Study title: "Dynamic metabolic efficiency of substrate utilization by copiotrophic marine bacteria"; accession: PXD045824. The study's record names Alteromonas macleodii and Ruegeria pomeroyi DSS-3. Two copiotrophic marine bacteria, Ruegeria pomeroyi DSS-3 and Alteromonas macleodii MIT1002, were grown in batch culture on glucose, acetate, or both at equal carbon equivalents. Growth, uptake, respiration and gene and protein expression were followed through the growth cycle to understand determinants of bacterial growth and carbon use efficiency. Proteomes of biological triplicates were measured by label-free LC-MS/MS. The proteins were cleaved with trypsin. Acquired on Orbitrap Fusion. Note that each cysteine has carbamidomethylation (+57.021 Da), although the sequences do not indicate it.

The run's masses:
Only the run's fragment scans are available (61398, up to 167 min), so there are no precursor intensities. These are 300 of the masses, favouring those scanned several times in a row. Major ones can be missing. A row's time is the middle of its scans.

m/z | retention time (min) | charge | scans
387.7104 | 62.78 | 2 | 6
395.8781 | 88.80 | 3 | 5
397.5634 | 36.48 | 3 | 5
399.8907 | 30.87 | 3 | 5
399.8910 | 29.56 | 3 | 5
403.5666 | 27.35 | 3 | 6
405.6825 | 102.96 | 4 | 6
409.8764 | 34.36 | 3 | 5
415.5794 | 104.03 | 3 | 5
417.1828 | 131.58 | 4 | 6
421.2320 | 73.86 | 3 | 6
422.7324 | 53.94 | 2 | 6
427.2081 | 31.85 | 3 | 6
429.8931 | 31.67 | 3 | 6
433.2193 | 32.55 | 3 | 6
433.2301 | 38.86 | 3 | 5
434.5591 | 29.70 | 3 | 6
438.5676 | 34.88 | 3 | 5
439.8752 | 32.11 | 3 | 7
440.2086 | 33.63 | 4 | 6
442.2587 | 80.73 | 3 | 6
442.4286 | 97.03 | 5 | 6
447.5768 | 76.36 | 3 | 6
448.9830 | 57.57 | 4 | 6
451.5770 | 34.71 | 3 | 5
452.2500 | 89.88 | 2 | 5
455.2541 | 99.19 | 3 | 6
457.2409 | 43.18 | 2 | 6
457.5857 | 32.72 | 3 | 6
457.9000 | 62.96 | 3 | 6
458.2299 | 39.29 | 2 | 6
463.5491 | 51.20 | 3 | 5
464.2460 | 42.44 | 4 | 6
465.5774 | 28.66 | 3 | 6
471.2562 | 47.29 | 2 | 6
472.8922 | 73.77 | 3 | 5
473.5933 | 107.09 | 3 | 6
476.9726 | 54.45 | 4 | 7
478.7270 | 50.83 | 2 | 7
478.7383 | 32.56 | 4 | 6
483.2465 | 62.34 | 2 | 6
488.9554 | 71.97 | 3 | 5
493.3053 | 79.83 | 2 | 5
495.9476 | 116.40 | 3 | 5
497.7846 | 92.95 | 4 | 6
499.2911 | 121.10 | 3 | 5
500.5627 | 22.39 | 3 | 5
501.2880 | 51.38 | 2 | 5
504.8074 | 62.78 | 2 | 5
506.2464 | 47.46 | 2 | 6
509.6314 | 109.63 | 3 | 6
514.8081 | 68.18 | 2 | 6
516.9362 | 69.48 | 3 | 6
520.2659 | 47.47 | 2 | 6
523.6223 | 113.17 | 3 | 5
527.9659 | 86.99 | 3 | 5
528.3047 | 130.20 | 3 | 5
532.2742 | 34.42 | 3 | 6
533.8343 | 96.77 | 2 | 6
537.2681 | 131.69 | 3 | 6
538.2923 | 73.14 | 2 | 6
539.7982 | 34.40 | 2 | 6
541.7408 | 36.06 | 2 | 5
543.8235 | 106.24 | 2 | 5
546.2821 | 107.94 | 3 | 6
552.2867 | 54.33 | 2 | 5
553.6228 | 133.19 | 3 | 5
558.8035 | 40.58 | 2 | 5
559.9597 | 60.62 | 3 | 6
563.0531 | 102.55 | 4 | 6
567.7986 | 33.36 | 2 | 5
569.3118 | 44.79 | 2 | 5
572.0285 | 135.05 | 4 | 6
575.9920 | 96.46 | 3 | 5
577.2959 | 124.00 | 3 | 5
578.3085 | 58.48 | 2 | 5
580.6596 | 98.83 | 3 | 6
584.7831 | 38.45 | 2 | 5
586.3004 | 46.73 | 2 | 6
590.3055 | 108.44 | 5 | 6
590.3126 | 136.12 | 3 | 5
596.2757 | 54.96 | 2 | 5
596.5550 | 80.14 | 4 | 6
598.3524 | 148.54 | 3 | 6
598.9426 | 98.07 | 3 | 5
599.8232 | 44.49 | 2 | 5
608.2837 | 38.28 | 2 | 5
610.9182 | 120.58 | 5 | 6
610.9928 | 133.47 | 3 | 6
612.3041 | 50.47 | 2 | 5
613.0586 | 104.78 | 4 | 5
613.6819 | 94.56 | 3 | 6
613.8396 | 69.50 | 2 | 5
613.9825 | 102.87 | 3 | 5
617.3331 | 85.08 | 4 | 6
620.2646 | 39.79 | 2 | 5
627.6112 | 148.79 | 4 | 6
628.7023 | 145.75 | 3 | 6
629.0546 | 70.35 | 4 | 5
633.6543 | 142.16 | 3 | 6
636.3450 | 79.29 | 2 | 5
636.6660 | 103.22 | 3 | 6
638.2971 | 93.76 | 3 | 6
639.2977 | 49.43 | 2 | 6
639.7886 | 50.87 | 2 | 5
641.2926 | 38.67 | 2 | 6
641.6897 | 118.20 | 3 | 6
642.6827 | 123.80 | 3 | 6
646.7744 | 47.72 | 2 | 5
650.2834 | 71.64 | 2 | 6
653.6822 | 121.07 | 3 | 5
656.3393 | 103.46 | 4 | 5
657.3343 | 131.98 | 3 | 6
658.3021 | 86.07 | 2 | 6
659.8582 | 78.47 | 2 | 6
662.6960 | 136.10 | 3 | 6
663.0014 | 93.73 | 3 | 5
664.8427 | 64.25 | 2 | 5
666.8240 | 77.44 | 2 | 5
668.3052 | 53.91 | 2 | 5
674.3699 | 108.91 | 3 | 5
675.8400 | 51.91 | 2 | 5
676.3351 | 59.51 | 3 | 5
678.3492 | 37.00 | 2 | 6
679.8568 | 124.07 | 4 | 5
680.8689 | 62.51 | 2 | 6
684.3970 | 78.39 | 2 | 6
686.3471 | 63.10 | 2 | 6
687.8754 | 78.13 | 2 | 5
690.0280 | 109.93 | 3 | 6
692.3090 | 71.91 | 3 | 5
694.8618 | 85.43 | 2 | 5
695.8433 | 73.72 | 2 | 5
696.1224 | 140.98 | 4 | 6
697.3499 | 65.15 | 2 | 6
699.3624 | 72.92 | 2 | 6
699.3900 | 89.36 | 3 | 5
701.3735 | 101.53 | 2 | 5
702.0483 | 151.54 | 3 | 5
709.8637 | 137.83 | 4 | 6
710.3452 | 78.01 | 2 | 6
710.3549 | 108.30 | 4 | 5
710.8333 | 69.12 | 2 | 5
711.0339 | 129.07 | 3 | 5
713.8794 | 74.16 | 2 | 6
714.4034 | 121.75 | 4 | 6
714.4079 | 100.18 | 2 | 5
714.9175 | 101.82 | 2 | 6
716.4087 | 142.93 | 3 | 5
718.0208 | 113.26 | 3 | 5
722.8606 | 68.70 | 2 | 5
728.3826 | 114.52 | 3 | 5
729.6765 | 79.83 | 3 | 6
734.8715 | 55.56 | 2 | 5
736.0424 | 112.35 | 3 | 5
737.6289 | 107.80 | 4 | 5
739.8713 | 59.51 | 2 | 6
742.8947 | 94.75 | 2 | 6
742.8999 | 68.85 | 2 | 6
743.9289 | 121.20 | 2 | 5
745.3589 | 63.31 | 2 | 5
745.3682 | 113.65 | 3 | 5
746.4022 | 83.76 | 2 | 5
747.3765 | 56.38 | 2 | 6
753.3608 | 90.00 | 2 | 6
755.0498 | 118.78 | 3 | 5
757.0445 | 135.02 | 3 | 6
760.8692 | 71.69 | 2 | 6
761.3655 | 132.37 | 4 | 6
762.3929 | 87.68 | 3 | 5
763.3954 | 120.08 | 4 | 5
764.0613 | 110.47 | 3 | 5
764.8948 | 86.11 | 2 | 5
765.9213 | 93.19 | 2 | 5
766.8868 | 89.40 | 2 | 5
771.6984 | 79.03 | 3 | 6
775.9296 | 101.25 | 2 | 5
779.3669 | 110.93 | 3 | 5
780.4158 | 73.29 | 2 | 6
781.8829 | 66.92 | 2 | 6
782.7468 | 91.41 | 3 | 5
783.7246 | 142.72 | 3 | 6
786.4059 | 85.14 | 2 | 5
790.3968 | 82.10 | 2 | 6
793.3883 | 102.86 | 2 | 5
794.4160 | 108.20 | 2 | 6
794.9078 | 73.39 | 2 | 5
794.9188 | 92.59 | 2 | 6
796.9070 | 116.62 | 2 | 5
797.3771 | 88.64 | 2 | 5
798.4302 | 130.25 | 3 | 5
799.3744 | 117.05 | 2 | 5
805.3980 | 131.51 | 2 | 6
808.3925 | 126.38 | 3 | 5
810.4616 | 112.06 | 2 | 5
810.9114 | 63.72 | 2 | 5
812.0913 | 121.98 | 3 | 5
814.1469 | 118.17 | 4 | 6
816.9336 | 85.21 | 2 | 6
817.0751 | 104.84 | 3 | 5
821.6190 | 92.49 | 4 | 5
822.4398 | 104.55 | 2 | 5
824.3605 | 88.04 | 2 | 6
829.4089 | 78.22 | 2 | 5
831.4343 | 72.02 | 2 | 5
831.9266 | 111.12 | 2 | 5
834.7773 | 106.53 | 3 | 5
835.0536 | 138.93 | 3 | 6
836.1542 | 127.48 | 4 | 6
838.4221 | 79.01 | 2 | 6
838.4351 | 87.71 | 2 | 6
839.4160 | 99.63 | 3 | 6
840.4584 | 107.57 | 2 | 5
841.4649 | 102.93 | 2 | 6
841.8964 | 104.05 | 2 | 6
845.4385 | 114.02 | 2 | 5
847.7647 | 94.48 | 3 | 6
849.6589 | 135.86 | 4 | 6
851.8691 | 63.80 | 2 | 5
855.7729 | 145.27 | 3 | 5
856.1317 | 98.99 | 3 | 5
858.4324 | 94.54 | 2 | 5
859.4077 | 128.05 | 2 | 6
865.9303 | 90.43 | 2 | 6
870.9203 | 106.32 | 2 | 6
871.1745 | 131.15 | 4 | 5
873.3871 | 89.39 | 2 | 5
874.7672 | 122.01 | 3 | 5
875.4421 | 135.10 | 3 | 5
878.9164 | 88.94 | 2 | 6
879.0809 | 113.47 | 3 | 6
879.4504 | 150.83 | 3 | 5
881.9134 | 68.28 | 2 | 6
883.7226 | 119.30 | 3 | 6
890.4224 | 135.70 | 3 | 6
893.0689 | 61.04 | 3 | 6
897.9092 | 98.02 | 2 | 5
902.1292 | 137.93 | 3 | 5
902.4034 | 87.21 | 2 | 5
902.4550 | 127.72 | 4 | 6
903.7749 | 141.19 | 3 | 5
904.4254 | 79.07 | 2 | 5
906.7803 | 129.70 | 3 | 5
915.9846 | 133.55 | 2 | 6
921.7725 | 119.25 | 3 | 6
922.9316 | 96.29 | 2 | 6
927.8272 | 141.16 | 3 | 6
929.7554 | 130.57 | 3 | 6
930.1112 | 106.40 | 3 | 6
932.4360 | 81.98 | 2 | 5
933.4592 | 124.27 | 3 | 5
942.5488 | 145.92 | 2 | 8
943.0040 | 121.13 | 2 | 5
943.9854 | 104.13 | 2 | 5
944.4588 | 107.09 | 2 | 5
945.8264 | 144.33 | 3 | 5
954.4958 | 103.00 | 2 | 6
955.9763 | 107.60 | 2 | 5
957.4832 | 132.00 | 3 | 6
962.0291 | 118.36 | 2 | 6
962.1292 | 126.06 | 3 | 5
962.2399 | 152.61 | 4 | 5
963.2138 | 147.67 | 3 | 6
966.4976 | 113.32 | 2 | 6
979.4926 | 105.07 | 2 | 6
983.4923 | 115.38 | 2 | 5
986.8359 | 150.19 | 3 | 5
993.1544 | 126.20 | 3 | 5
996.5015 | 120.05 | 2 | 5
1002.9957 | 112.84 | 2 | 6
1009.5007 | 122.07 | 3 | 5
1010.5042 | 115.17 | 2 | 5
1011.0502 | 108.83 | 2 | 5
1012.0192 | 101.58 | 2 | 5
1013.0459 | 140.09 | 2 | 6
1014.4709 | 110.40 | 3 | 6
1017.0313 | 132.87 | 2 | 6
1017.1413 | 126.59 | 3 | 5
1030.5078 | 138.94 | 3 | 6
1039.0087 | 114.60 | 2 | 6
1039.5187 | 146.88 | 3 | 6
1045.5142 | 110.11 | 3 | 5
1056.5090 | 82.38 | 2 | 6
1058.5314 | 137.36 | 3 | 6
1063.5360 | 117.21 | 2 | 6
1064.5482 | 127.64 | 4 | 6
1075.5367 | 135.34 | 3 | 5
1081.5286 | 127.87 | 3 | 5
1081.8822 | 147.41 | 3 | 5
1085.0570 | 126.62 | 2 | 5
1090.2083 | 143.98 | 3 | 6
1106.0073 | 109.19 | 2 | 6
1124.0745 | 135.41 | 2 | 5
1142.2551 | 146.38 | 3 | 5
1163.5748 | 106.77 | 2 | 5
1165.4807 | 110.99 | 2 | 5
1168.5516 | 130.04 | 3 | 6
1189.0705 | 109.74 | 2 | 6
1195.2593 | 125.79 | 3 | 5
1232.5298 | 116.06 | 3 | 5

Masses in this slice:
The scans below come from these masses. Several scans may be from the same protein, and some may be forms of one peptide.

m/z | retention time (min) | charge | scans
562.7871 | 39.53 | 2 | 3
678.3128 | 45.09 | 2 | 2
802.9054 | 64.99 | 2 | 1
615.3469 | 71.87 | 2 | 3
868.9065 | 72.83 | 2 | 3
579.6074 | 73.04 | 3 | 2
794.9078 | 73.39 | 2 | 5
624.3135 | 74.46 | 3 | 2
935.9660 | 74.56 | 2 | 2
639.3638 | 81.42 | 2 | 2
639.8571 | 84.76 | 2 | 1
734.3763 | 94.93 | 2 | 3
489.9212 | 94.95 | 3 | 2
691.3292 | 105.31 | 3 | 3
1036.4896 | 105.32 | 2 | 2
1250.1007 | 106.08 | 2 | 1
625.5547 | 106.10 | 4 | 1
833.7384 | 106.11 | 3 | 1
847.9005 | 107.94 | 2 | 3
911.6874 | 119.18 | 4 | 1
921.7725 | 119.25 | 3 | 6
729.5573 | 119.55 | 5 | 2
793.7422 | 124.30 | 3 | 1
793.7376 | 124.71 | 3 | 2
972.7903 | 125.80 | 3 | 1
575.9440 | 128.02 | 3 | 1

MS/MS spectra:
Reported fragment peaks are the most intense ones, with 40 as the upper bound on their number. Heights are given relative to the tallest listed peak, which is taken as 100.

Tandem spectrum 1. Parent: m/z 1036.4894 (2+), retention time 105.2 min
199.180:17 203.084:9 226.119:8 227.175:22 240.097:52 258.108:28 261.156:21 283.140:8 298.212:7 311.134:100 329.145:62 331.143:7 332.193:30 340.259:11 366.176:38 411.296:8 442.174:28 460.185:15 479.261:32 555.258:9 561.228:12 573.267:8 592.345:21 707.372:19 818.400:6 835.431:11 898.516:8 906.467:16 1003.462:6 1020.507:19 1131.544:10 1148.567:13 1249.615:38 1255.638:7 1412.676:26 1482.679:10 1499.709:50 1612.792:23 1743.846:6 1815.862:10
ID: EQAMLSYTQNAQDLFANK (0.99)
Peak annotations:
261.156: y2
332.193: y3
479.261: y4
592.345: y5
707.372: y6
835.431: y7
906.467: y8
1020.507: y9
1148.567: y10
1249.615: y11
1412.676: y12
1499.709: y13
1612.792: y14
1743.846: y15
258.108: b2
329.145: b3
460.185: b4
573.267: b5
818.400: y7-NH3
1131.544: y10-NH3
1482.679: y13-NH3
240.097: b2-H2O
311.134: b3-H2O
442.174: b4-H2O
555.258: b5-H2O
203.084: AM internal
331.143: QAM internal
Probable co-eluting peptide: IILAVGNVEGVGAVDDQTTGGGGEPVFHTVAK (3+), giving b2 227.175, b3 340.259, b4 411.296, y8 898.516, y13 1255.638

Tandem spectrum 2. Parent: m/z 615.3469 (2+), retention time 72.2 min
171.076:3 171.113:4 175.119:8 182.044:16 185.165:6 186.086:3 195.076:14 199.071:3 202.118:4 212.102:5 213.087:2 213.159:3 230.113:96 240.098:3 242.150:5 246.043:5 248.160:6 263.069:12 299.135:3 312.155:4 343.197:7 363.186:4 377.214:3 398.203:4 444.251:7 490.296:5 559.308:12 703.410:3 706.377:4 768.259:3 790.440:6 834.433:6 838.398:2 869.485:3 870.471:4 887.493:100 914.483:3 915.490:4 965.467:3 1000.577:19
ID: TQIPSNVLTTR (0.99)
Peak annotations:
175.119: y1
377.214: y3
490.296: y4
703.410: y6
790.440: y7
887.493: y8
444.251: y8^2
1000.577: y9
230.113: b2
343.197: b3
869.485: y8-H2O
870.471: y8-NH3
212.102: b2-H2O
213.087: b2-NH3
202.118: a2
185.165: VL-CO internal
213.159: VL internal
242.150: QI internal
299.135: PSN internal
398.203: PSNV internal

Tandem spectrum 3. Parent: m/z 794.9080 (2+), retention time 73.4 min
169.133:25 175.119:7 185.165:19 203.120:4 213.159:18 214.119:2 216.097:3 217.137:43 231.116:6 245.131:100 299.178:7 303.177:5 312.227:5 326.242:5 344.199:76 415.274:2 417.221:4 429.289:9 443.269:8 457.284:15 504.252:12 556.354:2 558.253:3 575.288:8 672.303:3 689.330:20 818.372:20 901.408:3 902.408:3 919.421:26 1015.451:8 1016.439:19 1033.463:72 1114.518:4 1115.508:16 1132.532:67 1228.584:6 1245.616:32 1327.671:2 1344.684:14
ID: LMVIVNTENASNQR (0.99)
Peak annotations:
175.119: y1
303.177: y2
417.221: y3
504.252: y4
575.288: y5
689.330: y6
818.372: y7
919.421: y8
1033.463: y9
1132.532: y10
1245.616: y11
1344.684: y12
245.131: b2
344.199: b3
457.284: b4
556.354: b5
672.303: y6-NH3
901.408: y8-H2O
1015.451: y9-H2O
1016.439: y9-NH3
1114.518: y10-H2O
1115.508: y10-NH3
1228.584: y11-NH3
217.137: a2
429.289: a4
185.165: VI-CO internal
203.120: MV-CO internal
213.159: VI internal
214.119: VN internal
216.097: NT internal
231.116: MV internal
312.227: VIV internal
443.269: MVIV internal
902.408: y8-H2O M+1

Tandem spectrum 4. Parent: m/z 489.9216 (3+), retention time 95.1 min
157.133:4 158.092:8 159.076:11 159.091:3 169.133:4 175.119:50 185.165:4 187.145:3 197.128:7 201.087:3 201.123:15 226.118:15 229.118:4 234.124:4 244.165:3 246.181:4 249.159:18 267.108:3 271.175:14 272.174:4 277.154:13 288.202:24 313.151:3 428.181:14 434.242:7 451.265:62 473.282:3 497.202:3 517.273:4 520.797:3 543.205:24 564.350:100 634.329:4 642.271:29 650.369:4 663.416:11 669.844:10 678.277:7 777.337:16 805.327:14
ID: VPQSDDYVLYIR (0.99)
Peak annotations:
175.119: y1
288.202: y2
451.265: y3
564.350: y4
663.416: y5
197.128: b2
642.271: b6
805.327: b7
158.092: y1-NH3
271.175: y2-NH3
434.242: y3-NH3
169.133: a2
777.337: a7
226.118: PQ internal
249.159: LY-CO internal
277.154: LY internal
313.151: PQS internal
543.205: PQSDD internal

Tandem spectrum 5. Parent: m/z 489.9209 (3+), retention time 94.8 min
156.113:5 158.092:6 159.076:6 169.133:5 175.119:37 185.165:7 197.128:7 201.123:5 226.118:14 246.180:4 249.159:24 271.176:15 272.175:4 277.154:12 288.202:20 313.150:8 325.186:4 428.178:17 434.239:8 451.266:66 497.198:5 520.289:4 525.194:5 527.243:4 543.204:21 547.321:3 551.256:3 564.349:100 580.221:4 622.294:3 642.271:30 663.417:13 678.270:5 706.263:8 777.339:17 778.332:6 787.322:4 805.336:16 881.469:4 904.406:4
Same precursor as scan 4 and at about the same time. The peaks in common include scan 4's b2, b6, b7, y1, y2, y3, y4 and y5.
ID: VPQSDDYVLYIR (0.99)
Peak annotations:
175.119: y1
288.202: y2
451.266: y3
564.349: y4
663.417: y5
197.128: b2
325.186: b3
527.243: b5
642.271: b6
805.336: b7
904.406: b8
158.092: y1-NH3
271.176: y2-NH3
434.239: y3-NH3
547.321: y4-NH3
787.322: b7-H2O
169.133: a2
777.339: a7
226.118: PQ internal
249.159: LY-CO internal
277.154: LY internal
313.150: PQS internal
428.178: PQSD internal
543.204: PQSDD internal
706.263: PQSDDY internal

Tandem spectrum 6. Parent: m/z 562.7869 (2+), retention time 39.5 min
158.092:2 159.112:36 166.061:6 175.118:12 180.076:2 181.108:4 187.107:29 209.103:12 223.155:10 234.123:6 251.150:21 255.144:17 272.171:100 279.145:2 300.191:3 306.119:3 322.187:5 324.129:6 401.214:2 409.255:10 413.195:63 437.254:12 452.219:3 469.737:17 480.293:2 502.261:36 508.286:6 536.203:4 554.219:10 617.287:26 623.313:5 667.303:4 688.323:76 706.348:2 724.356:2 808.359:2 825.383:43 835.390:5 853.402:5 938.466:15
ID: SVLHADTEPR (0.99)
Peak annotations:
175.118: y1
272.171: y2
401.214: y3
502.261: y4
617.287: y5
688.323: y6
825.383: y7
413.195: y7^2
938.466: y8
469.737: y8^2
187.107: b2
300.191: b3
437.254: b4
508.286: b5
623.313: b6
724.356: b7
853.402: b8
158.092: y1-NH3
255.144: y2-NH3
808.359: y7-NH3
706.348: b7-H2O
835.390: b8-H2O
159.112: a2
409.255: a4
480.293: a5
181.108: HA-CO internal
209.103: HA internal
223.155: LH-CO internal
251.150: LH internal
322.187: LHA internal
324.129: HAD internal

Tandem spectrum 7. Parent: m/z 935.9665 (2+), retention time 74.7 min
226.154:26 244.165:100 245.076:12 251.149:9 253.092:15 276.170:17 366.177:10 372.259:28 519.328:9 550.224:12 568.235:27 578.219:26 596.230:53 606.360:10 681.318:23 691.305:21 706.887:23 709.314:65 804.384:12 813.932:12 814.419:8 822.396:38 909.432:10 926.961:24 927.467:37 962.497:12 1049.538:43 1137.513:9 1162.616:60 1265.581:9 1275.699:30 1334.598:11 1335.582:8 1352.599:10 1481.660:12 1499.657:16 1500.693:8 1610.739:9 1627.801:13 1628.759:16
ID: EDVDHLLSNNQSFKPK (0.99)
Peak annotations:
244.165: y2
372.259: y3
519.328: y4
606.360: y5
962.497: y8
1049.538: y9
1162.616: y10
1275.699: y11
706.887: y12^2
813.932: y14^2
245.076: b2
596.230: b5
709.314: b6
822.396: b7
909.432: b8
1137.513: b10
1265.581: b11
1352.599: b12
1499.657: b13
226.154: y2-H2O
578.219: b5-H2O
691.305: b6-H2O
804.384: b7-H2O
1334.598: b12-H2O
1335.582: b12-NH3
1481.660: b13-H2O
1610.739: b14-NH3
568.235: a5
681.318: a6
926.961: precursor-H2O^2
251.149: HL internal
253.092: DH internal
276.170: FK internal
366.177: DHL internal
927.467: precursor-H2O^2 M+1

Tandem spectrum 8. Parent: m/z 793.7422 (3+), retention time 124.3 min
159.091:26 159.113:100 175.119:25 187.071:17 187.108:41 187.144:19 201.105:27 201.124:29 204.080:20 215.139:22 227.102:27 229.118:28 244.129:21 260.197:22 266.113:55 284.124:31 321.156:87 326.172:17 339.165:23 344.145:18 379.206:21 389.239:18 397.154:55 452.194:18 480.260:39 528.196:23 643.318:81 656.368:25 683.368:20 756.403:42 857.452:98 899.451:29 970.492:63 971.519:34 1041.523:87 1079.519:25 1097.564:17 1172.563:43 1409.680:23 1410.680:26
ID: SVGSPPHLVSFGDEITLYTFGR (0.90)
Peak annotations:
175.119: y1
379.206: y3
480.260: y4
643.318: y5
756.403: y6
857.452: y7
187.108: b2
244.129: b3
1409.680: b14
159.113: a2
339.165: GSPP internal
1410.680: b14 M+1
Probable co-eluting peptide: EGPMMAATDFFEIK (2+), giving b2 187.071, y2 260.197, b3 284.124, y3 389.239, y7 899.451, y8 970.492, y9 1041.523, y10 1172.563

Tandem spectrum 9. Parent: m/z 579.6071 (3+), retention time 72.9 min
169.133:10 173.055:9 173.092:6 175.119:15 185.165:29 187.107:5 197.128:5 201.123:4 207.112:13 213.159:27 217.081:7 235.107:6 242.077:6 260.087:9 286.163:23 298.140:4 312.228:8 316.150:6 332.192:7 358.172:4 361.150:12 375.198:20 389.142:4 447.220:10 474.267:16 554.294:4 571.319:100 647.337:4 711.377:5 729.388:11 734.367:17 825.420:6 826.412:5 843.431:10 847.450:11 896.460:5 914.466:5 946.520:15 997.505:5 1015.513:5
ID: GDSFTDVTANGTPVAER (0.99)
Peak annotations:
175.119: y1
375.198: y3
474.267: y4
571.319: y5
286.163: y5^2
729.388: y7
843.431: y8
914.466: y9
1015.513: y10
173.055: b2
260.087: b3
358.172: y3-NH3
554.294: y5-NH3
711.377: y7-H2O
825.420: y8-H2O
826.412: y8-NH3
896.460: y9-H2O
997.505: y10-H2O
242.077: b3-H2O
389.142: b4-H2O
169.133: PV-CO internal
173.092: TA internal
197.128: PV internal
201.123: VT internal
207.112: SF-CO internal
217.081: TD internal
235.107: SF internal
298.140: TDV-H2O internal
316.150: TDV internal

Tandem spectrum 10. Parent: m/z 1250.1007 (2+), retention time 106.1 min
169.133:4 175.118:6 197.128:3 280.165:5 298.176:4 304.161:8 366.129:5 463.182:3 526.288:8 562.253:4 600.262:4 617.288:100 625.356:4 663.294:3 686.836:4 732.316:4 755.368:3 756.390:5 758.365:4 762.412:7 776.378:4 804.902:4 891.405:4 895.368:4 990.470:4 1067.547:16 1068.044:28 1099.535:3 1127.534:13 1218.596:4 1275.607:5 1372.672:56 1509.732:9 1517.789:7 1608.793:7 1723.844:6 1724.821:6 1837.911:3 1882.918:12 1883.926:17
ID: SYDPVTIDVHPGPLLYDPSEER (0.99)
Peak annotations:
175.118: y1
304.161: y2
617.288: y5
732.316: y6
895.368: y7
1218.596: y10
1275.607: y11
1372.672: y12
686.836: y12^2
1509.732: y13
755.368: y13^2
1608.793: y14
804.902: y14^2
1723.844: y15
1067.547: y19^2
366.129: b3
463.182: b4
562.253: b5
663.294: b6
776.378: b7
891.405: b8
990.470: b9
1127.534: b10
1882.918: b17
600.262: y5-NH3
758.365: b7-H2O
1099.535: a10
169.133: PV-CO internal
197.128: PV internal
280.165: PVT-H2O internal
298.176: PVT internal
526.288: PVTID internal
625.356: PVTIDV internal
1068.044: y19^2 M+1
1883.926: b17 M+1

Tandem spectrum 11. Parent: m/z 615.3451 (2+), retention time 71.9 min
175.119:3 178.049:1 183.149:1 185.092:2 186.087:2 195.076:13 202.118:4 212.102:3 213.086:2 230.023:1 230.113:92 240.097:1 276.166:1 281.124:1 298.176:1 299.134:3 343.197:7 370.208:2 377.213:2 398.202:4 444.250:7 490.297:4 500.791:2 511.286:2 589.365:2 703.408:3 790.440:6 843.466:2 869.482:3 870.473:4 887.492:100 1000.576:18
The same precursor as scan 2 and at about the same time. The peaks in common include that scan's y1, y3, y4, y6, y7, y8, y8^2 and y9.
ID: TQIPSNVLTTR (0.99)
Peak annotations:
175.119: y1
276.166: y2
377.213: y3
490.297: y4
589.365: y5
703.408: y6
790.440: y7
887.492: y8
444.250: y8^2
1000.576: y9
500.791: y9^2
230.113: b2
343.197: b3
869.482: y8-H2O
870.473: y8-NH3
212.102: b2-H2O
213.086: b2-NH3
202.118: a2
185.092: PS internal
281.124: PSN-H2O internal
298.176: IPS internal
299.134: PSN internal
398.202: PSNV internal
511.286: PSNVL internal

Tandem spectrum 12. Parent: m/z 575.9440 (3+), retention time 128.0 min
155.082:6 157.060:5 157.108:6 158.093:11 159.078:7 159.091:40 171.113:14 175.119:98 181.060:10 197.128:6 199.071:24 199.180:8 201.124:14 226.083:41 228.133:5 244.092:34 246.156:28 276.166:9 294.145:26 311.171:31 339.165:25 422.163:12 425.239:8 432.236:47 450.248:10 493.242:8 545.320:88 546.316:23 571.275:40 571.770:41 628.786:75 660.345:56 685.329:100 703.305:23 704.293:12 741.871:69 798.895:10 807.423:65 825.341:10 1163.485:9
ID: ENLLDNPTFDLWAR, carrying a sodium ion in place of a proton (+21.982 Da) at an undetermined site (0.90)
Peak annotations:
175.119: y1
246.156: y2
432.236: y3
545.320: y4
660.345: y5
628.786: y10^2
685.329: y11^2
741.871: y12^2
798.895: y13^2
244.092: b2
157.108: y1-H2O
158.093: y1-NH3
226.083: b2-H2O
339.165: b3-H2O
703.305: b6-H2O
704.293: b6-NH3
228.133: NL internal
159.091: imm(W)

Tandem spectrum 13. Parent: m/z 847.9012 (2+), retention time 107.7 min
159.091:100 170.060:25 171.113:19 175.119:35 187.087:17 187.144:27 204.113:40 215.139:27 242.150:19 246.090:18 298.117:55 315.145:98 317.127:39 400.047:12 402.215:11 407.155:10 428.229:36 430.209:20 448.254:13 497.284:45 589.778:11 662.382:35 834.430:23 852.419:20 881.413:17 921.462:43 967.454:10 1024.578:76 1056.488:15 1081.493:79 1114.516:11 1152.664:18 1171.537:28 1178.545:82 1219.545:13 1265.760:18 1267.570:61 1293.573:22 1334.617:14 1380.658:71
ID: WQLWCSGDTLTATR (0.99)
Peak annotations:
175.119: y1
448.254: y4
662.382: y6
834.430: y8
921.462: y9
1081.493: y10
1267.570: y11
1380.658: y12
315.145: b2
428.229: b3
298.117: b2-NH3
187.144: TL-CO internal
215.139: TL internal
242.150: QL internal
159.091: imm(W)
Probable co-eluting peptide: GGMAILKPLLAETGAPR (2+), giving b3 246.090, b4 317.127, b5 430.209, y10 1024.578, y11 1152.664, y12 1265.760

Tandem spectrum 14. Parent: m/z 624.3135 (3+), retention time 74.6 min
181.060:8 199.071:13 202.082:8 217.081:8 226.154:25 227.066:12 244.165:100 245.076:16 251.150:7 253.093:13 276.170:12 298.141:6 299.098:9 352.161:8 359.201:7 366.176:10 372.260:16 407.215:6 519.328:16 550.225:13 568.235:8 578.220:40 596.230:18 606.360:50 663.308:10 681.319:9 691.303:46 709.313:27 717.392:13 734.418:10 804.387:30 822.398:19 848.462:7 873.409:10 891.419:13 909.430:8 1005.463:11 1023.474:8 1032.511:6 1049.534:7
Same neutral mass as scan 7, at another charge and at about the same time. The peaks in common include scan 7's b6, b7, b8, y2, y3, y4, y5 and y9.
ID: EDVDHLLSNNQSFKPK (0.99)
Peak annotations:
244.165: y2
372.260: y3
519.328: y4
606.360: y5
734.418: y6
848.462: y7
1049.534: y9
245.076: b2
596.230: b5
709.313: b6
822.398: b7
909.430: b8
1023.474: b9
226.154: y2-H2O
717.392: y6-NH3
359.201: y6-NH3^2
1032.511: y9-NH3
227.066: b2-H2O
578.220: b5-H2O
691.303: b6-H2O
804.387: b7-H2O
891.419: b8-H2O
1005.463: b9-H2O
217.081: a2
568.235: a5
681.319: a6
202.082: SN internal
251.150: HL internal
253.093: DH internal
276.170: FK internal
352.161: VDH internal
366.176: DHL internal

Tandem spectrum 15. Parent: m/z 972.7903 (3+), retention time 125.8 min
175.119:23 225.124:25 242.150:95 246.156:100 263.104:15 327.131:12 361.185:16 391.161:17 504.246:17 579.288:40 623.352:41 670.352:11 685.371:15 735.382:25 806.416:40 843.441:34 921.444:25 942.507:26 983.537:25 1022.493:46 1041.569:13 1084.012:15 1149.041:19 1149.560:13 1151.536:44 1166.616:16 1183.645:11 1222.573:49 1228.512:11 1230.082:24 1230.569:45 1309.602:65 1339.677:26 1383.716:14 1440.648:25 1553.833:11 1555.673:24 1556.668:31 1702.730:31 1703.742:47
ID: AGESIYEINNDVYSPCVGQLYFLSR, carrying a sodium ion in place of a proton (+21.982 Da) at an undetermined site (0.40)
Peak annotations:
175.119: y1
685.371: y5
983.537: y8
1339.677: y11
670.352: y11^2
1084.012: y18^2
1230.082: y20^2
1228.512: b11
327.131: b4-H2O

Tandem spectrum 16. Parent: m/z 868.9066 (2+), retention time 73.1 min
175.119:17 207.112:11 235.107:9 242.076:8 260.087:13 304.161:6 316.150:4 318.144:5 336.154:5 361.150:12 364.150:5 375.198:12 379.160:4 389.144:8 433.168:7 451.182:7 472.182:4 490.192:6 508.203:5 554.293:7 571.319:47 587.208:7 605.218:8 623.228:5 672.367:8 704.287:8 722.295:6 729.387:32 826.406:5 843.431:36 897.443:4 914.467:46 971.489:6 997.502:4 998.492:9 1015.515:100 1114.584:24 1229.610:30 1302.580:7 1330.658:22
The same neutral mass as scan 9, at another charge and at about the same time. Shared peaks include scan 9's b3, y1, y3, y5, y7, y8, y9 and y10.
ID: GDSFTDVTANGTPVAER (0.99)
Peak annotations:
175.119: y1
304.161: y2
375.198: y3
571.319: y5
672.367: y6
729.387: y7
843.431: y8
914.467: y9
1015.515: y10
1114.584: y11
1229.610: y12
1330.658: y13
260.087: b3
508.203: b5
623.228: b6
722.295: b7
554.293: y5-NH3
826.406: y8-NH3
897.443: y9-NH3
997.502: y10-H2O
998.492: y10-NH3
242.076: b3-H2O
389.144: b4-H2O
490.192: b5-H2O
605.218: b6-H2O
704.287: b7-H2O
207.112: SF-CO internal
235.107: SF internal
316.150: TDV internal
318.144: SFT-H2O internal
336.154: SFT internal
364.150: FTD internal
451.182: DSFT internal

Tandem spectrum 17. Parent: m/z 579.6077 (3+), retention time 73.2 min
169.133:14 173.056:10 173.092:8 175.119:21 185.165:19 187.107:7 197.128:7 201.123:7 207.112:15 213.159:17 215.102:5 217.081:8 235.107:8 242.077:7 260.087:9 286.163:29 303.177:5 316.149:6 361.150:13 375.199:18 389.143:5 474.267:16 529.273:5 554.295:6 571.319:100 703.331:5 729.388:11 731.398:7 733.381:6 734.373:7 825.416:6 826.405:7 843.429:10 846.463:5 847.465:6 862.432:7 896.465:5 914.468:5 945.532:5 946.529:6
The same precursor as scan 9 and at about the same time. The peaks in common include scan 9's y1, y3, y4, y5, y5^2, y7, y8 and y9.
ID: GDSFTDVTANGTPVAER (0.99)
Peak annotations:
175.119: y1
375.199: y3
474.267: y4
571.319: y5
286.163: y5^2
729.388: y7
843.429: y8
914.468: y9
173.056: b2
260.087: b3
554.295: y5-NH3
825.416: y8-H2O
826.405: y8-NH3
896.465: y9-H2O
242.077: b3-H2O
389.143: b4-H2O
169.133: PV-CO internal
173.092: TA internal
187.107: DV-CO internal
197.128: PV internal
201.123: VT internal
207.112: SF-CO internal
215.102: DV internal
217.081: TD internal
235.107: SF internal
316.149: TDV internal

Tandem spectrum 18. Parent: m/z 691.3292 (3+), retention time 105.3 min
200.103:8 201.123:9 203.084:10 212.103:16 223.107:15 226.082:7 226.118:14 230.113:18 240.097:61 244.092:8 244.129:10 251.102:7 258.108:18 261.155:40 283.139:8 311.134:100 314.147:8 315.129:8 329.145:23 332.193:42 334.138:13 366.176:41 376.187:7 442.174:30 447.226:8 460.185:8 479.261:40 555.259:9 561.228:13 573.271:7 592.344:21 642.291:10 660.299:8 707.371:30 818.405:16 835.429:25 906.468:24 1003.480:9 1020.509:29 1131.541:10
Same neutral mass as scan 1, at another charge and at about the same time. Recurring here: scan 1's y2, y3, y4, y5, y6, y7, y8 and y9.
ID: EQAMLSYTQNAQDLFANK (0.99)
Peak annotations:
261.155: y2
332.193: y3
479.261: y4
592.344: y5
707.371: y6
835.429: y7
906.468: y8
1020.509: y9
258.108: b2
329.145: b3
460.185: b4
573.271: b5
660.299: b6
244.129: y2-NH3
818.405: y7-NH3
1003.480: y9-NH3
1131.541: y10-NH3
240.097: b2-H2O
311.134: b3-H2O
442.174: b4-H2O
555.259: b5-H2O
642.291: b6-H2O
230.113: a2
200.103: QA internal
201.123: LS internal
203.084: AM internal
223.107: SY-CO internal
244.092: QD internal
251.102: SY internal
314.147: QNA internal
315.129: AQD internal
376.187: DLF internal
447.226: DLFA internal

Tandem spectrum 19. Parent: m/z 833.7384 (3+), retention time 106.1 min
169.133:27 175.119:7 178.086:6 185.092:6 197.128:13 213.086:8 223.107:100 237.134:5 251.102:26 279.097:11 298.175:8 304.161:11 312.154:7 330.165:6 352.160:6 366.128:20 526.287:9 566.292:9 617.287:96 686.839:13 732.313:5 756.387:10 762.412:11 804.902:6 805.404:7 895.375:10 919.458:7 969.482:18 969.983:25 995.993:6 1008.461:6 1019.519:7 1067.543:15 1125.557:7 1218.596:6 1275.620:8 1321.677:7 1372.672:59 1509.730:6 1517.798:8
Same neutral mass as scan 10, at another charge and at about the same time. Recurring here: scan 10's y7, y10, y11, y12, y12^2, y13, y14^2 and y19^2.
ID: SYDPVTIDVHPGPLLYDPSEER (0.99)
Peak annotations:
175.119: y1
304.161: y2
617.287: y5
732.313: y6
895.375: y7
1008.461: y8
1218.596: y10
1275.620: y11
1372.672: y12
686.839: y12^2
1509.730: y13
804.902: y14^2
969.482: y17^2
1067.543: y19^2
251.102: b2
366.128: b3
223.107: a2
169.133: PV-CO internal
185.092: PS internal
197.128: PV internal
213.086: DP internal
237.134: VH internal
279.097: YD internal
298.175: PVT internal
312.154: DPV internal
330.165: TID internal
352.160: DVH internal
526.287: PVTID internal
805.404: y14^2 M+1
969.983: y17^2 M+1

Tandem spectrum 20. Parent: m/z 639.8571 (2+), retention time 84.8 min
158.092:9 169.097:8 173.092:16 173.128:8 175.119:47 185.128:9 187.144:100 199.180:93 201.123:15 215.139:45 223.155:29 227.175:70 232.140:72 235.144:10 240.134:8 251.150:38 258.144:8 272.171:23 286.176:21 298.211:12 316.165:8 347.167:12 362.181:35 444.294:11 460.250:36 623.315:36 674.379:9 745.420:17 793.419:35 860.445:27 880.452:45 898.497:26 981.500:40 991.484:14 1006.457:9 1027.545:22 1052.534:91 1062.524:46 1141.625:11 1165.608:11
ID: ILATSGIYLN[Deamidated]GR (0.99)
Peak annotations:
175.119: y1
232.140: y2
347.167: y3
460.250: y4
623.315: y5
793.419: y7
880.452: y8
981.500: y9
1052.534: y10
227.175: b2
298.211: b3
158.092: y1-NH3
199.180: a2
173.092: AT internal
185.128: LA internal
240.134: SGI-H2O internal
258.144: SGI internal
286.176: LAT internal

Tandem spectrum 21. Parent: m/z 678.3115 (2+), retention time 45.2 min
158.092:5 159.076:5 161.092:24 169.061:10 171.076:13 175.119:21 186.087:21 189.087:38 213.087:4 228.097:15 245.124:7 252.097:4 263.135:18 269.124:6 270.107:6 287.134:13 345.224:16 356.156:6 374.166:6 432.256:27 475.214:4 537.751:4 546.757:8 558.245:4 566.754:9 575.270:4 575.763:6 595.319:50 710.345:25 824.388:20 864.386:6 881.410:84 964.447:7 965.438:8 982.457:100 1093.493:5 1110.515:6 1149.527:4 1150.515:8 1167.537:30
ID: STGQTGNDYSGIR (0.99)
Peak annotations:
175.119: y1
345.224: y3
432.256: y4
595.319: y5
710.345: y6
824.388: y7
881.410: y8
982.457: y9
1110.515: y10
1167.537: y11
189.087: b2
374.166: b4
475.214: b5
158.092: y1-NH3
864.386: y8-NH3
964.447: y9-H2O
965.438: y9-NH3
1093.493: y10-NH3
546.757: y10-H2O^2
1149.527: y11-H2O
1150.515: y11-NH3
575.270: y11-H2O^2
575.763: y11-NH3^2
171.076: b2-H2O
228.097: b3-H2O
356.156: b4-H2O
161.092: a2
159.076: TG internal
186.087: GQ internal
269.124: TGQ-H2O internal
287.134: TGQ internal

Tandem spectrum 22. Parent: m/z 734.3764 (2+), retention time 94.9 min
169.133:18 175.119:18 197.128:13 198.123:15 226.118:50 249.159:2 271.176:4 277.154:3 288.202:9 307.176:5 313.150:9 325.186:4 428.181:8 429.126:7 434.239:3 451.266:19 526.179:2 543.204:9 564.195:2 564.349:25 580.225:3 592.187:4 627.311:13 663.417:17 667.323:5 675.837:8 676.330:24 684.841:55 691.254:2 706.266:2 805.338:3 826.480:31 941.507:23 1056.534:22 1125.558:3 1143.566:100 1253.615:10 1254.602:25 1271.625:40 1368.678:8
Same neutral mass as scan 5, at another charge and at about the same time. Recurring here: scan 5's b2, b3, b7, y1, y2, y3, y4 and y5.
ID: VPQSDDYVLYIR (0.99)
Peak annotations:
175.119: y1
288.202: y2
451.266: y3
564.349: y4
663.417: y5
826.480: y6
941.507: y7
1056.534: y8
1143.566: y9
1271.625: y10
1368.678: y11
684.841: y11^2
197.128: b2
325.186: b3
805.338: b7
271.176: y2-NH3
434.239: y3-NH3
1125.558: y9-H2O
1253.615: y10-H2O
1254.602: y10-NH3
627.311: y10-H2O^2
675.837: y11-H2O^2
676.330: y11-NH3^2
307.176: b3-H2O
169.133: a2
198.123: PQ-CO internal
226.118: PQ internal
249.159: LY-CO internal
277.154: LY internal
313.150: PQS internal
543.204: PQSDD internal
706.266: PQSDDY internal

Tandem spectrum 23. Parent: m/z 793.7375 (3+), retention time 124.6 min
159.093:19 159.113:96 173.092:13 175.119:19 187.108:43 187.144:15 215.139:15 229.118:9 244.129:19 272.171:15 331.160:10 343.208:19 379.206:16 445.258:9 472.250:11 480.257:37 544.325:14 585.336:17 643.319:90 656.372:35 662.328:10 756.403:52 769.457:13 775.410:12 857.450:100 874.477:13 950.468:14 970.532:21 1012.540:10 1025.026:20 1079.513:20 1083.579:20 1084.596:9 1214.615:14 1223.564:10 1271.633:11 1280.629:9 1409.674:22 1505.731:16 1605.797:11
The same precursor as scan 8 and at about the same time. Shared peaks include scan 8's b3, b14, y1, y3, y4, y5, y6 and y7.
ID: SVGSPPHLVSFGDEITLYTFGR (0.99)
Peak annotations:
175.119: y1
379.206: y3
480.257: y4
643.319: y5
756.403: y6
857.450: y7
970.532: y8
1214.615: y10
1271.633: y11
1505.731: y13
1025.026: y18^2
187.108: b2
244.129: b3
331.160: b4
662.328: b7
775.410: b8
874.477: b9
1280.629: b13
1409.674: b14
950.468: b18^2
472.250: b10-H2O^2
1605.797: b16-H2O
159.113: a2
187.144: IT-CO internal
215.139: IT internal
445.258: PPHL internal
544.325: PPHLV internal

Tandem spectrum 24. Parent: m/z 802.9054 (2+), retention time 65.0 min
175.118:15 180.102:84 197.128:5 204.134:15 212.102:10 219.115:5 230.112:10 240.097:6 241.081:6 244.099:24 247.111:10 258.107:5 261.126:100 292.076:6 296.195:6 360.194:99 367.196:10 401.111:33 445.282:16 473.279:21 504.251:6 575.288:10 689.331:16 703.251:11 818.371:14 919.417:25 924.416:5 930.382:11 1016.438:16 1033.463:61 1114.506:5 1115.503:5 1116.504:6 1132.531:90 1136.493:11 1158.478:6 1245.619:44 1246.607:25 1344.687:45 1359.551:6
Compared with scan 3, this peptide measures about 15.99 Da heavier. The peaks in common include that scan's y5, y6, y7, y8, y9, y10, y11 and y12. Shifted by that mass: that scan's b2 to 261.126, b3 to 360.194, b4 to 473.279.
ID: LM[Oxidation]VIVNTENASNQR (0.99)
Peak annotations:
175.118: y1
504.251: y4
575.288: y5
689.331: y6
818.371: y7
919.417: y8
1033.463: y9
1132.531: y10
1245.619: y11
1344.687: y12
261.126: b2
360.194: b3
473.279: b4
1016.438: y9-NH3
1115.503: y10-NH3
197.128: b2-CH4SO
296.195: b3-CH4SO
445.282: a4
219.115: M[Oxidation]V-CO internal
247.111: M[Oxidation]V internal
1116.504: y10-NH3 M+1

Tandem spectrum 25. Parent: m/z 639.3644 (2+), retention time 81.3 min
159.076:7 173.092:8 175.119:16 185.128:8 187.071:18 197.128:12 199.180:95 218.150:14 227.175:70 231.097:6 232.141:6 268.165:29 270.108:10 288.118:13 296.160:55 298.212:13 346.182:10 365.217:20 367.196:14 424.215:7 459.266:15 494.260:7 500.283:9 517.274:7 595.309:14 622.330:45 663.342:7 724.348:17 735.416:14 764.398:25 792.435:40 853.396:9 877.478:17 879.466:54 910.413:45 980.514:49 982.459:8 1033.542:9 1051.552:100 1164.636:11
Compared with scan 20, this peptide measures about 0.99 Da lighter. Shared peaks include scan 20's b2, b3, y1 and y2. Shifted by that mass: scan 20's y3 to 346.182, y4 to 459.266, y5 to 622.330, y7 to 792.435, y8 to 879.466.
ID: ILATSGIYLNGR (0.99)
Peak annotations:
175.119: y1
232.141: y2
346.182: y3
459.266: y4
622.330: y5
735.416: y6
792.435: y7
879.466: y8
980.514: y9
1051.552: y10
1164.636: y11
227.175: b2
298.212: b3
1033.542: y10-H2O
517.274: y10-H2O^2
199.180: a2
173.092: AT internal
185.128: LA internal

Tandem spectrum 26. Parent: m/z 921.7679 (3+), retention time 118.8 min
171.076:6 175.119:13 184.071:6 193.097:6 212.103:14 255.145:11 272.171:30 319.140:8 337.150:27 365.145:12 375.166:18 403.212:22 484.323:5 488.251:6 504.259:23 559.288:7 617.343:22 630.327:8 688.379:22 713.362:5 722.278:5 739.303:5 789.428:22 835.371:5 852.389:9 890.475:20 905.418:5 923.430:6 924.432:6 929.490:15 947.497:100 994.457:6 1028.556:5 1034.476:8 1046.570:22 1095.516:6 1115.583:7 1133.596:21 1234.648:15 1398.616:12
ID: GSGYPNYLAATSTDMTSVGTTALTMPR (0.99)
Peak annotations:
175.119: y1
272.171: y2
403.212: y3
504.259: y4
617.343: y5
688.379: y6
789.428: y7
890.475: y8
947.497: y9
1046.570: y10
1133.596: y11
1234.648: y12
365.145: b4
739.303: b7
852.389: b8
923.430: b9
994.457: b10
1095.516: b11
1398.616: b14
255.145: y2-NH3
929.490: y9-H2O
1028.556: y10-H2O
1115.583: y11-H2O
184.071: b3-H2O
722.278: b7-NH3
905.418: b9-H2O
337.150: a4
212.103: PN internal
375.166: YPN internal
488.251: PNYL internal
559.288: PNYLA internal
630.327: PNYLAA internal
924.432: b9 M+1

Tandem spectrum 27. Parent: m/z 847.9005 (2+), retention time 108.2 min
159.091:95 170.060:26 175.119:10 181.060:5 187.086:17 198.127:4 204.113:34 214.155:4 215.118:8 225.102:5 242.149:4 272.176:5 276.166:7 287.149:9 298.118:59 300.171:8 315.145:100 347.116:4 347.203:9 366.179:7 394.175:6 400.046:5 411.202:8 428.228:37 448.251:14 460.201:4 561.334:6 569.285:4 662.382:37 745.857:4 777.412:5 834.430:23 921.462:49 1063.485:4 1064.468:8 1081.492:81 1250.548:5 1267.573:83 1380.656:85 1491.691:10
The same precursor as scan 13. Shared peaks include scan 13's y1, y4, y6, y8, y9, y10, y11 and y12.
ID: WQLWCSGDTLTATR (0.99)
Peak annotations:
175.119: y1
276.166: y2
347.203: y3
448.251: y4
561.334: y5
662.382: y6
777.412: y7
834.430: y8
921.462: y9
1081.492: y10
1267.573: y11
1380.656: y12
315.145: b2
428.228: b3
1063.485: y10-H2O
1064.468: y10-NH3
1250.548: y11-NH3
1491.691: y13-NH3
745.857: y13-H2O^2
298.118: b2-NH3
411.202: b3-NH3
287.149: a2
214.155: QL-CO internal
242.149: QL internal
272.176: LW-CO internal
300.171: LW internal
347.116: WC internal
460.201: LWC internal
159.091: imm(W)

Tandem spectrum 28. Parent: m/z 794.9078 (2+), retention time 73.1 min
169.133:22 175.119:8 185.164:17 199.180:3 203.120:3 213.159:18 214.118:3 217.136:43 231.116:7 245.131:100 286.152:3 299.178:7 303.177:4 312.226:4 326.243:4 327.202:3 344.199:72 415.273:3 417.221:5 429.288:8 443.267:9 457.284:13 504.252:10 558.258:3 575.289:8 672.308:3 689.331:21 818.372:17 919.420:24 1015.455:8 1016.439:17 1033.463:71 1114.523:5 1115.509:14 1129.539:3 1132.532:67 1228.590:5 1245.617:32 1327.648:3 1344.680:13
The same precursor as scan 3 and at about the same time. Recurring here: scan 3's y5, y6, y7, y8, y9, y10, y11 and y12.
ID: LMVIVNTENASNQR (0.99)
Peak annotations:
175.119: y1
303.177: y2
417.221: y3
504.252: y4
575.289: y5
689.331: y6
818.372: y7
919.420: y8
1033.463: y9
1132.532: y10
1245.617: y11
1344.680: y12
245.131: b2
344.199: b3
457.284: b4
286.152: y2-NH3
558.258: y5-NH3
672.308: y6-NH3
1015.455: y9-H2O
1016.439: y9-NH3
1114.523: y10-H2O
1115.509: y10-NH3
1228.590: y11-NH3
1327.648: y12-NH3
217.136: a2
429.288: a4
185.164: VI-CO internal
203.120: MV-CO internal
213.159: VI internal
214.118: VN internal
231.116: MV internal
312.226: VIV internal
327.202: IVN internal
443.267: MVIV internal

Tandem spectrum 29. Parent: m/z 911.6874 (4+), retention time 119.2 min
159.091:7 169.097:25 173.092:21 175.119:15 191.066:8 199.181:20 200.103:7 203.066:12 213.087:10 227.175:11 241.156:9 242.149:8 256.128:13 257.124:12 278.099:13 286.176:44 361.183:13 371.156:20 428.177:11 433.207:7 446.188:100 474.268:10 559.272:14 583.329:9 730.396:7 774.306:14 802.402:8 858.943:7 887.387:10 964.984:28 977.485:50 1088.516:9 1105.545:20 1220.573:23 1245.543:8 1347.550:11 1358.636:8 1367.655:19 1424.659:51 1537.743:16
ID: LIYSDDHGASWLQQTPDISTNSSHFLFGITHR (0.90)
Peak annotations:
175.119: y1
583.329: y5
730.396: y6
802.402: y14^2
858.943: y15^2
964.984: y17^2
227.175: b2
1245.543: b11
1358.636: b12
199.181: a2
159.091: imm(W)
Probable co-eluting peptide: TAIIGFDQPFCVIGER (2+), giving b2 173.092, b3 286.176, y3 361.183, y4 474.268, y8 977.485, y9 1105.545, y10 1220.573, y12 1424.659, y13 1537.743

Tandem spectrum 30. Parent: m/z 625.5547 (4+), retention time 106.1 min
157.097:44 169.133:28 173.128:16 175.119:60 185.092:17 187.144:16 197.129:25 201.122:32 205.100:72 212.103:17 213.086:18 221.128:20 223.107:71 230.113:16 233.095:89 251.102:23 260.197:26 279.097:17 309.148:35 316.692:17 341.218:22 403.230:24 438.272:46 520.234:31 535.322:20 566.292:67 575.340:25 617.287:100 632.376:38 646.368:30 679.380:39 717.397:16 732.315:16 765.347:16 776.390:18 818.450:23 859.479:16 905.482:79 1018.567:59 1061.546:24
Same neutral mass as scan 10, in a different charge state and at about the same time. Shared peaks include scan 10's y1, y5 and y6.
ID: SYDPVTIDVHPGPLLYDPSEER (0.90)
Peak annotations:
175.119: y1
520.234: y4
617.287: y5
309.148: y5^2
732.315: y6
251.102: b2
223.107: a2
Probable co-eluting peptide: GATVTFEGDITFPPPPPK (3+), giving b3 230.113, y3 341.218, y4 438.272, y5 535.322, y6 632.376

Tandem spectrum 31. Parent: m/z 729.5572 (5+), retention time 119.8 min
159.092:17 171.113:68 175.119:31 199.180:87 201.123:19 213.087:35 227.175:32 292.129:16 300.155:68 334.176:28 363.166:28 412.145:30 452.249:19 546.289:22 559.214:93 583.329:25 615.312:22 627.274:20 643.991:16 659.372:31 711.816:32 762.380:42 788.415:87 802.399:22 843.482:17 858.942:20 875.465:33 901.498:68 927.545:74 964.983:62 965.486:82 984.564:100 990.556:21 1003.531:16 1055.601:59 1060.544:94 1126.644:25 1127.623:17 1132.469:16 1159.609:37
The same neutral mass as scan 29, in a different charge state. Shared peaks include that scan's b2, y1, y5, y14^2, y15^2 and y17^2.
ID: LIYSDDHGASWLQQTPDISTNSSHFLFGITHR (0.90)
Peak annotations:
175.119: y1
583.329: y5
843.482: y7
990.556: y8
802.399: y14^2
858.942: y15^2
964.983: y17^2
227.175: b2
199.180: a2
159.092: imm(W)
965.486: y17^2 M+1

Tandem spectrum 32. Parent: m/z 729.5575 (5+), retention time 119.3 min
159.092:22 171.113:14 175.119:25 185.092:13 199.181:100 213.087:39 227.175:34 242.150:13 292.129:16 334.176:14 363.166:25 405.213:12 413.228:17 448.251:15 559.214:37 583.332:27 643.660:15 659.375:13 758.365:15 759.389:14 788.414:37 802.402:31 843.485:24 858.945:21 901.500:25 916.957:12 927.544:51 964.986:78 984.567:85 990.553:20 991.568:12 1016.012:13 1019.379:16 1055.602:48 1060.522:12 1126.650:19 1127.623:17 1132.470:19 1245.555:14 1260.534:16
The same precursor as scan 31. The peaks in common include scan 31's b2, y1, y5, y7, y8, y14^2, y15^2 and y17^2.
ID: LIYSDDHGASWLQQTPDISTNSSHFLFGITHR (0.90)
Peak annotations:
175.119: y1
413.228: y3
583.332: y5
843.485: y7
990.553: y8
1127.623: y9
802.402: y14^2
858.945: y15^2
964.986: y17^2
643.660: y17^3
227.175: b2
1245.555: b11
199.181: a2
171.113: GI internal
185.092: PD-CO internal
213.087: PD internal
242.150: LQ internal
159.092: imm(W)

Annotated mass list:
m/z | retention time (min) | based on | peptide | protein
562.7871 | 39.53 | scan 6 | SVLHADTEPR | BNR/Asp-box repeat domain protein (Q5LRB9)
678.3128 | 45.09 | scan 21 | STGQTGNDYSGIR | BNR/Asp-box repeat domain protein (Q5LRB9)
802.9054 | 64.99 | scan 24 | LM[Oxidation]VIVNTENASNQR | BNR/Asp-box repeat domain protein (Q5LRB9)
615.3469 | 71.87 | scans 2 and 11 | TQIPSNVLTTR | BNR/Asp-box repeat domain protein (Q5LRB9)
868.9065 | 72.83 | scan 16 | GDSFTDVTANGTPVAER | BNR/Asp-box repeat domain protein (Q5LRB9)
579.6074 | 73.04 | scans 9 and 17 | GDSFTDVTANGTPVAER | BNR/Asp-box repeat domain protein (Q5LRB9)
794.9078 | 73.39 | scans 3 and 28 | LMVIVNTENASNQR | BNR/Asp-box repeat domain protein (Q5LRB9)
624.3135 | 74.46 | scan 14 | EDVDHLLSNNQSFKPK | BNR/Asp-box repeat domain protein (Q5LRB9)
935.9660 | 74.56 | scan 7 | EDVDHLLSNNQSFKPK | BNR/Asp-box repeat domain protein (Q5LRB9)
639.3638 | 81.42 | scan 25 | ILATSGIYLNGR | BNR/Asp-box repeat domain protein (Q5LRB9)
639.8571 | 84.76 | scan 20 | ILATSGIYLN[Deamidated]GR | BNR/Asp-box repeat domain protein (Q5LRB9)
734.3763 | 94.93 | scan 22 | VPQSDDYVLYIR | BNR/Asp-box repeat domain protein (Q5LRB9)
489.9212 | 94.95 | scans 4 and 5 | VPQSDDYVLYIR | BNR/Asp-box repeat domain protein (Q5LRB9)
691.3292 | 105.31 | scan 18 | EQAMLSYTQNAQDLFANK | BNR/Asp-box repeat domain protein (Q5LRB9)
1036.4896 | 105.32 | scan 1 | EQAMLSYTQNAQDLFANK | BNR/Asp-box repeat domain protein (Q5LRB9)
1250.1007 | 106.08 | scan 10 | SYDPVTIDVHPGPLLYDPSEER | BNR/Asp-box repeat domain protein (Q5LRB9)
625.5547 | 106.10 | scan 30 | SYDPVTIDVHPGPLLYDPSEER | BNR/Asp-box repeat domain protein (Q5LRB9)
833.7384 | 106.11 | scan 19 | SYDPVTIDVHPGPLLYDPSEER | BNR/Asp-box repeat domain protein (Q5LRB9)
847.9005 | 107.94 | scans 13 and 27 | WQLWCSGDTLTATR | BNR/Asp-box repeat domain protein (Q5LRB9)
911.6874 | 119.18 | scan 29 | LIYSDDHGASWLQQTPDISTNSSHFLFGITHR | BNR/Asp-box repeat domain protein (Q5LRB9)
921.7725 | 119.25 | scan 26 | GSGYPNYLAATSTDMTSVGTTALTMPR | BNR/Asp-box repeat domain protein (Q5LRB9)
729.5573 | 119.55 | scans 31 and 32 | LIYSDDHGASWLQQTPDISTNSSHFLFGITHR | BNR/Asp-box repeat domain protein (Q5LRB9)
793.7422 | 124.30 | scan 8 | SVGSPPHLVSFGDEITLYTFGR | BNR/Asp-box repeat domain protein (Q5LRB9)
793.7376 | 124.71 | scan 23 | SVGSPPHLVSFGDEITLYTFGR | BNR/Asp-box repeat domain protein (Q5LRB9)
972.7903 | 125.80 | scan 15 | AGESIYEINNDVYSPCVGQLYFLSR, carrying a sodium ion in place of a proton (+21.982 Da) at an undetermined site (only a guess) | BNR/Asp-box repeat domain protein (Q5LRB9), if the peptide is right
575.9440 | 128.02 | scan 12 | ENLLDNPTFDLWAR with a sodium ion in place of a proton (+21.982 Da); the site is not settled | BNR/Asp-box repeat domain protein (Q5LRB9)

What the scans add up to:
- Scans 1, 2, 3, 4, 5, 6, 7, 8, 9, 10, 11, 12, 13, 14, 16, 17, 18, 19, 20, 21, 22, 23, 24, 25, 26, 27, 28, 29, 30, 31 and 32: 15 peptides of BNR/Asp-box repeat domain protein (SPO2210, Q5LRB9). These scans cover residues 2-11, 22-43, 89-114, 118-149, 218-256, 270-291, 302-319, 381-452 and 459-471 of its 716 residues. Scan 15 may belong here too.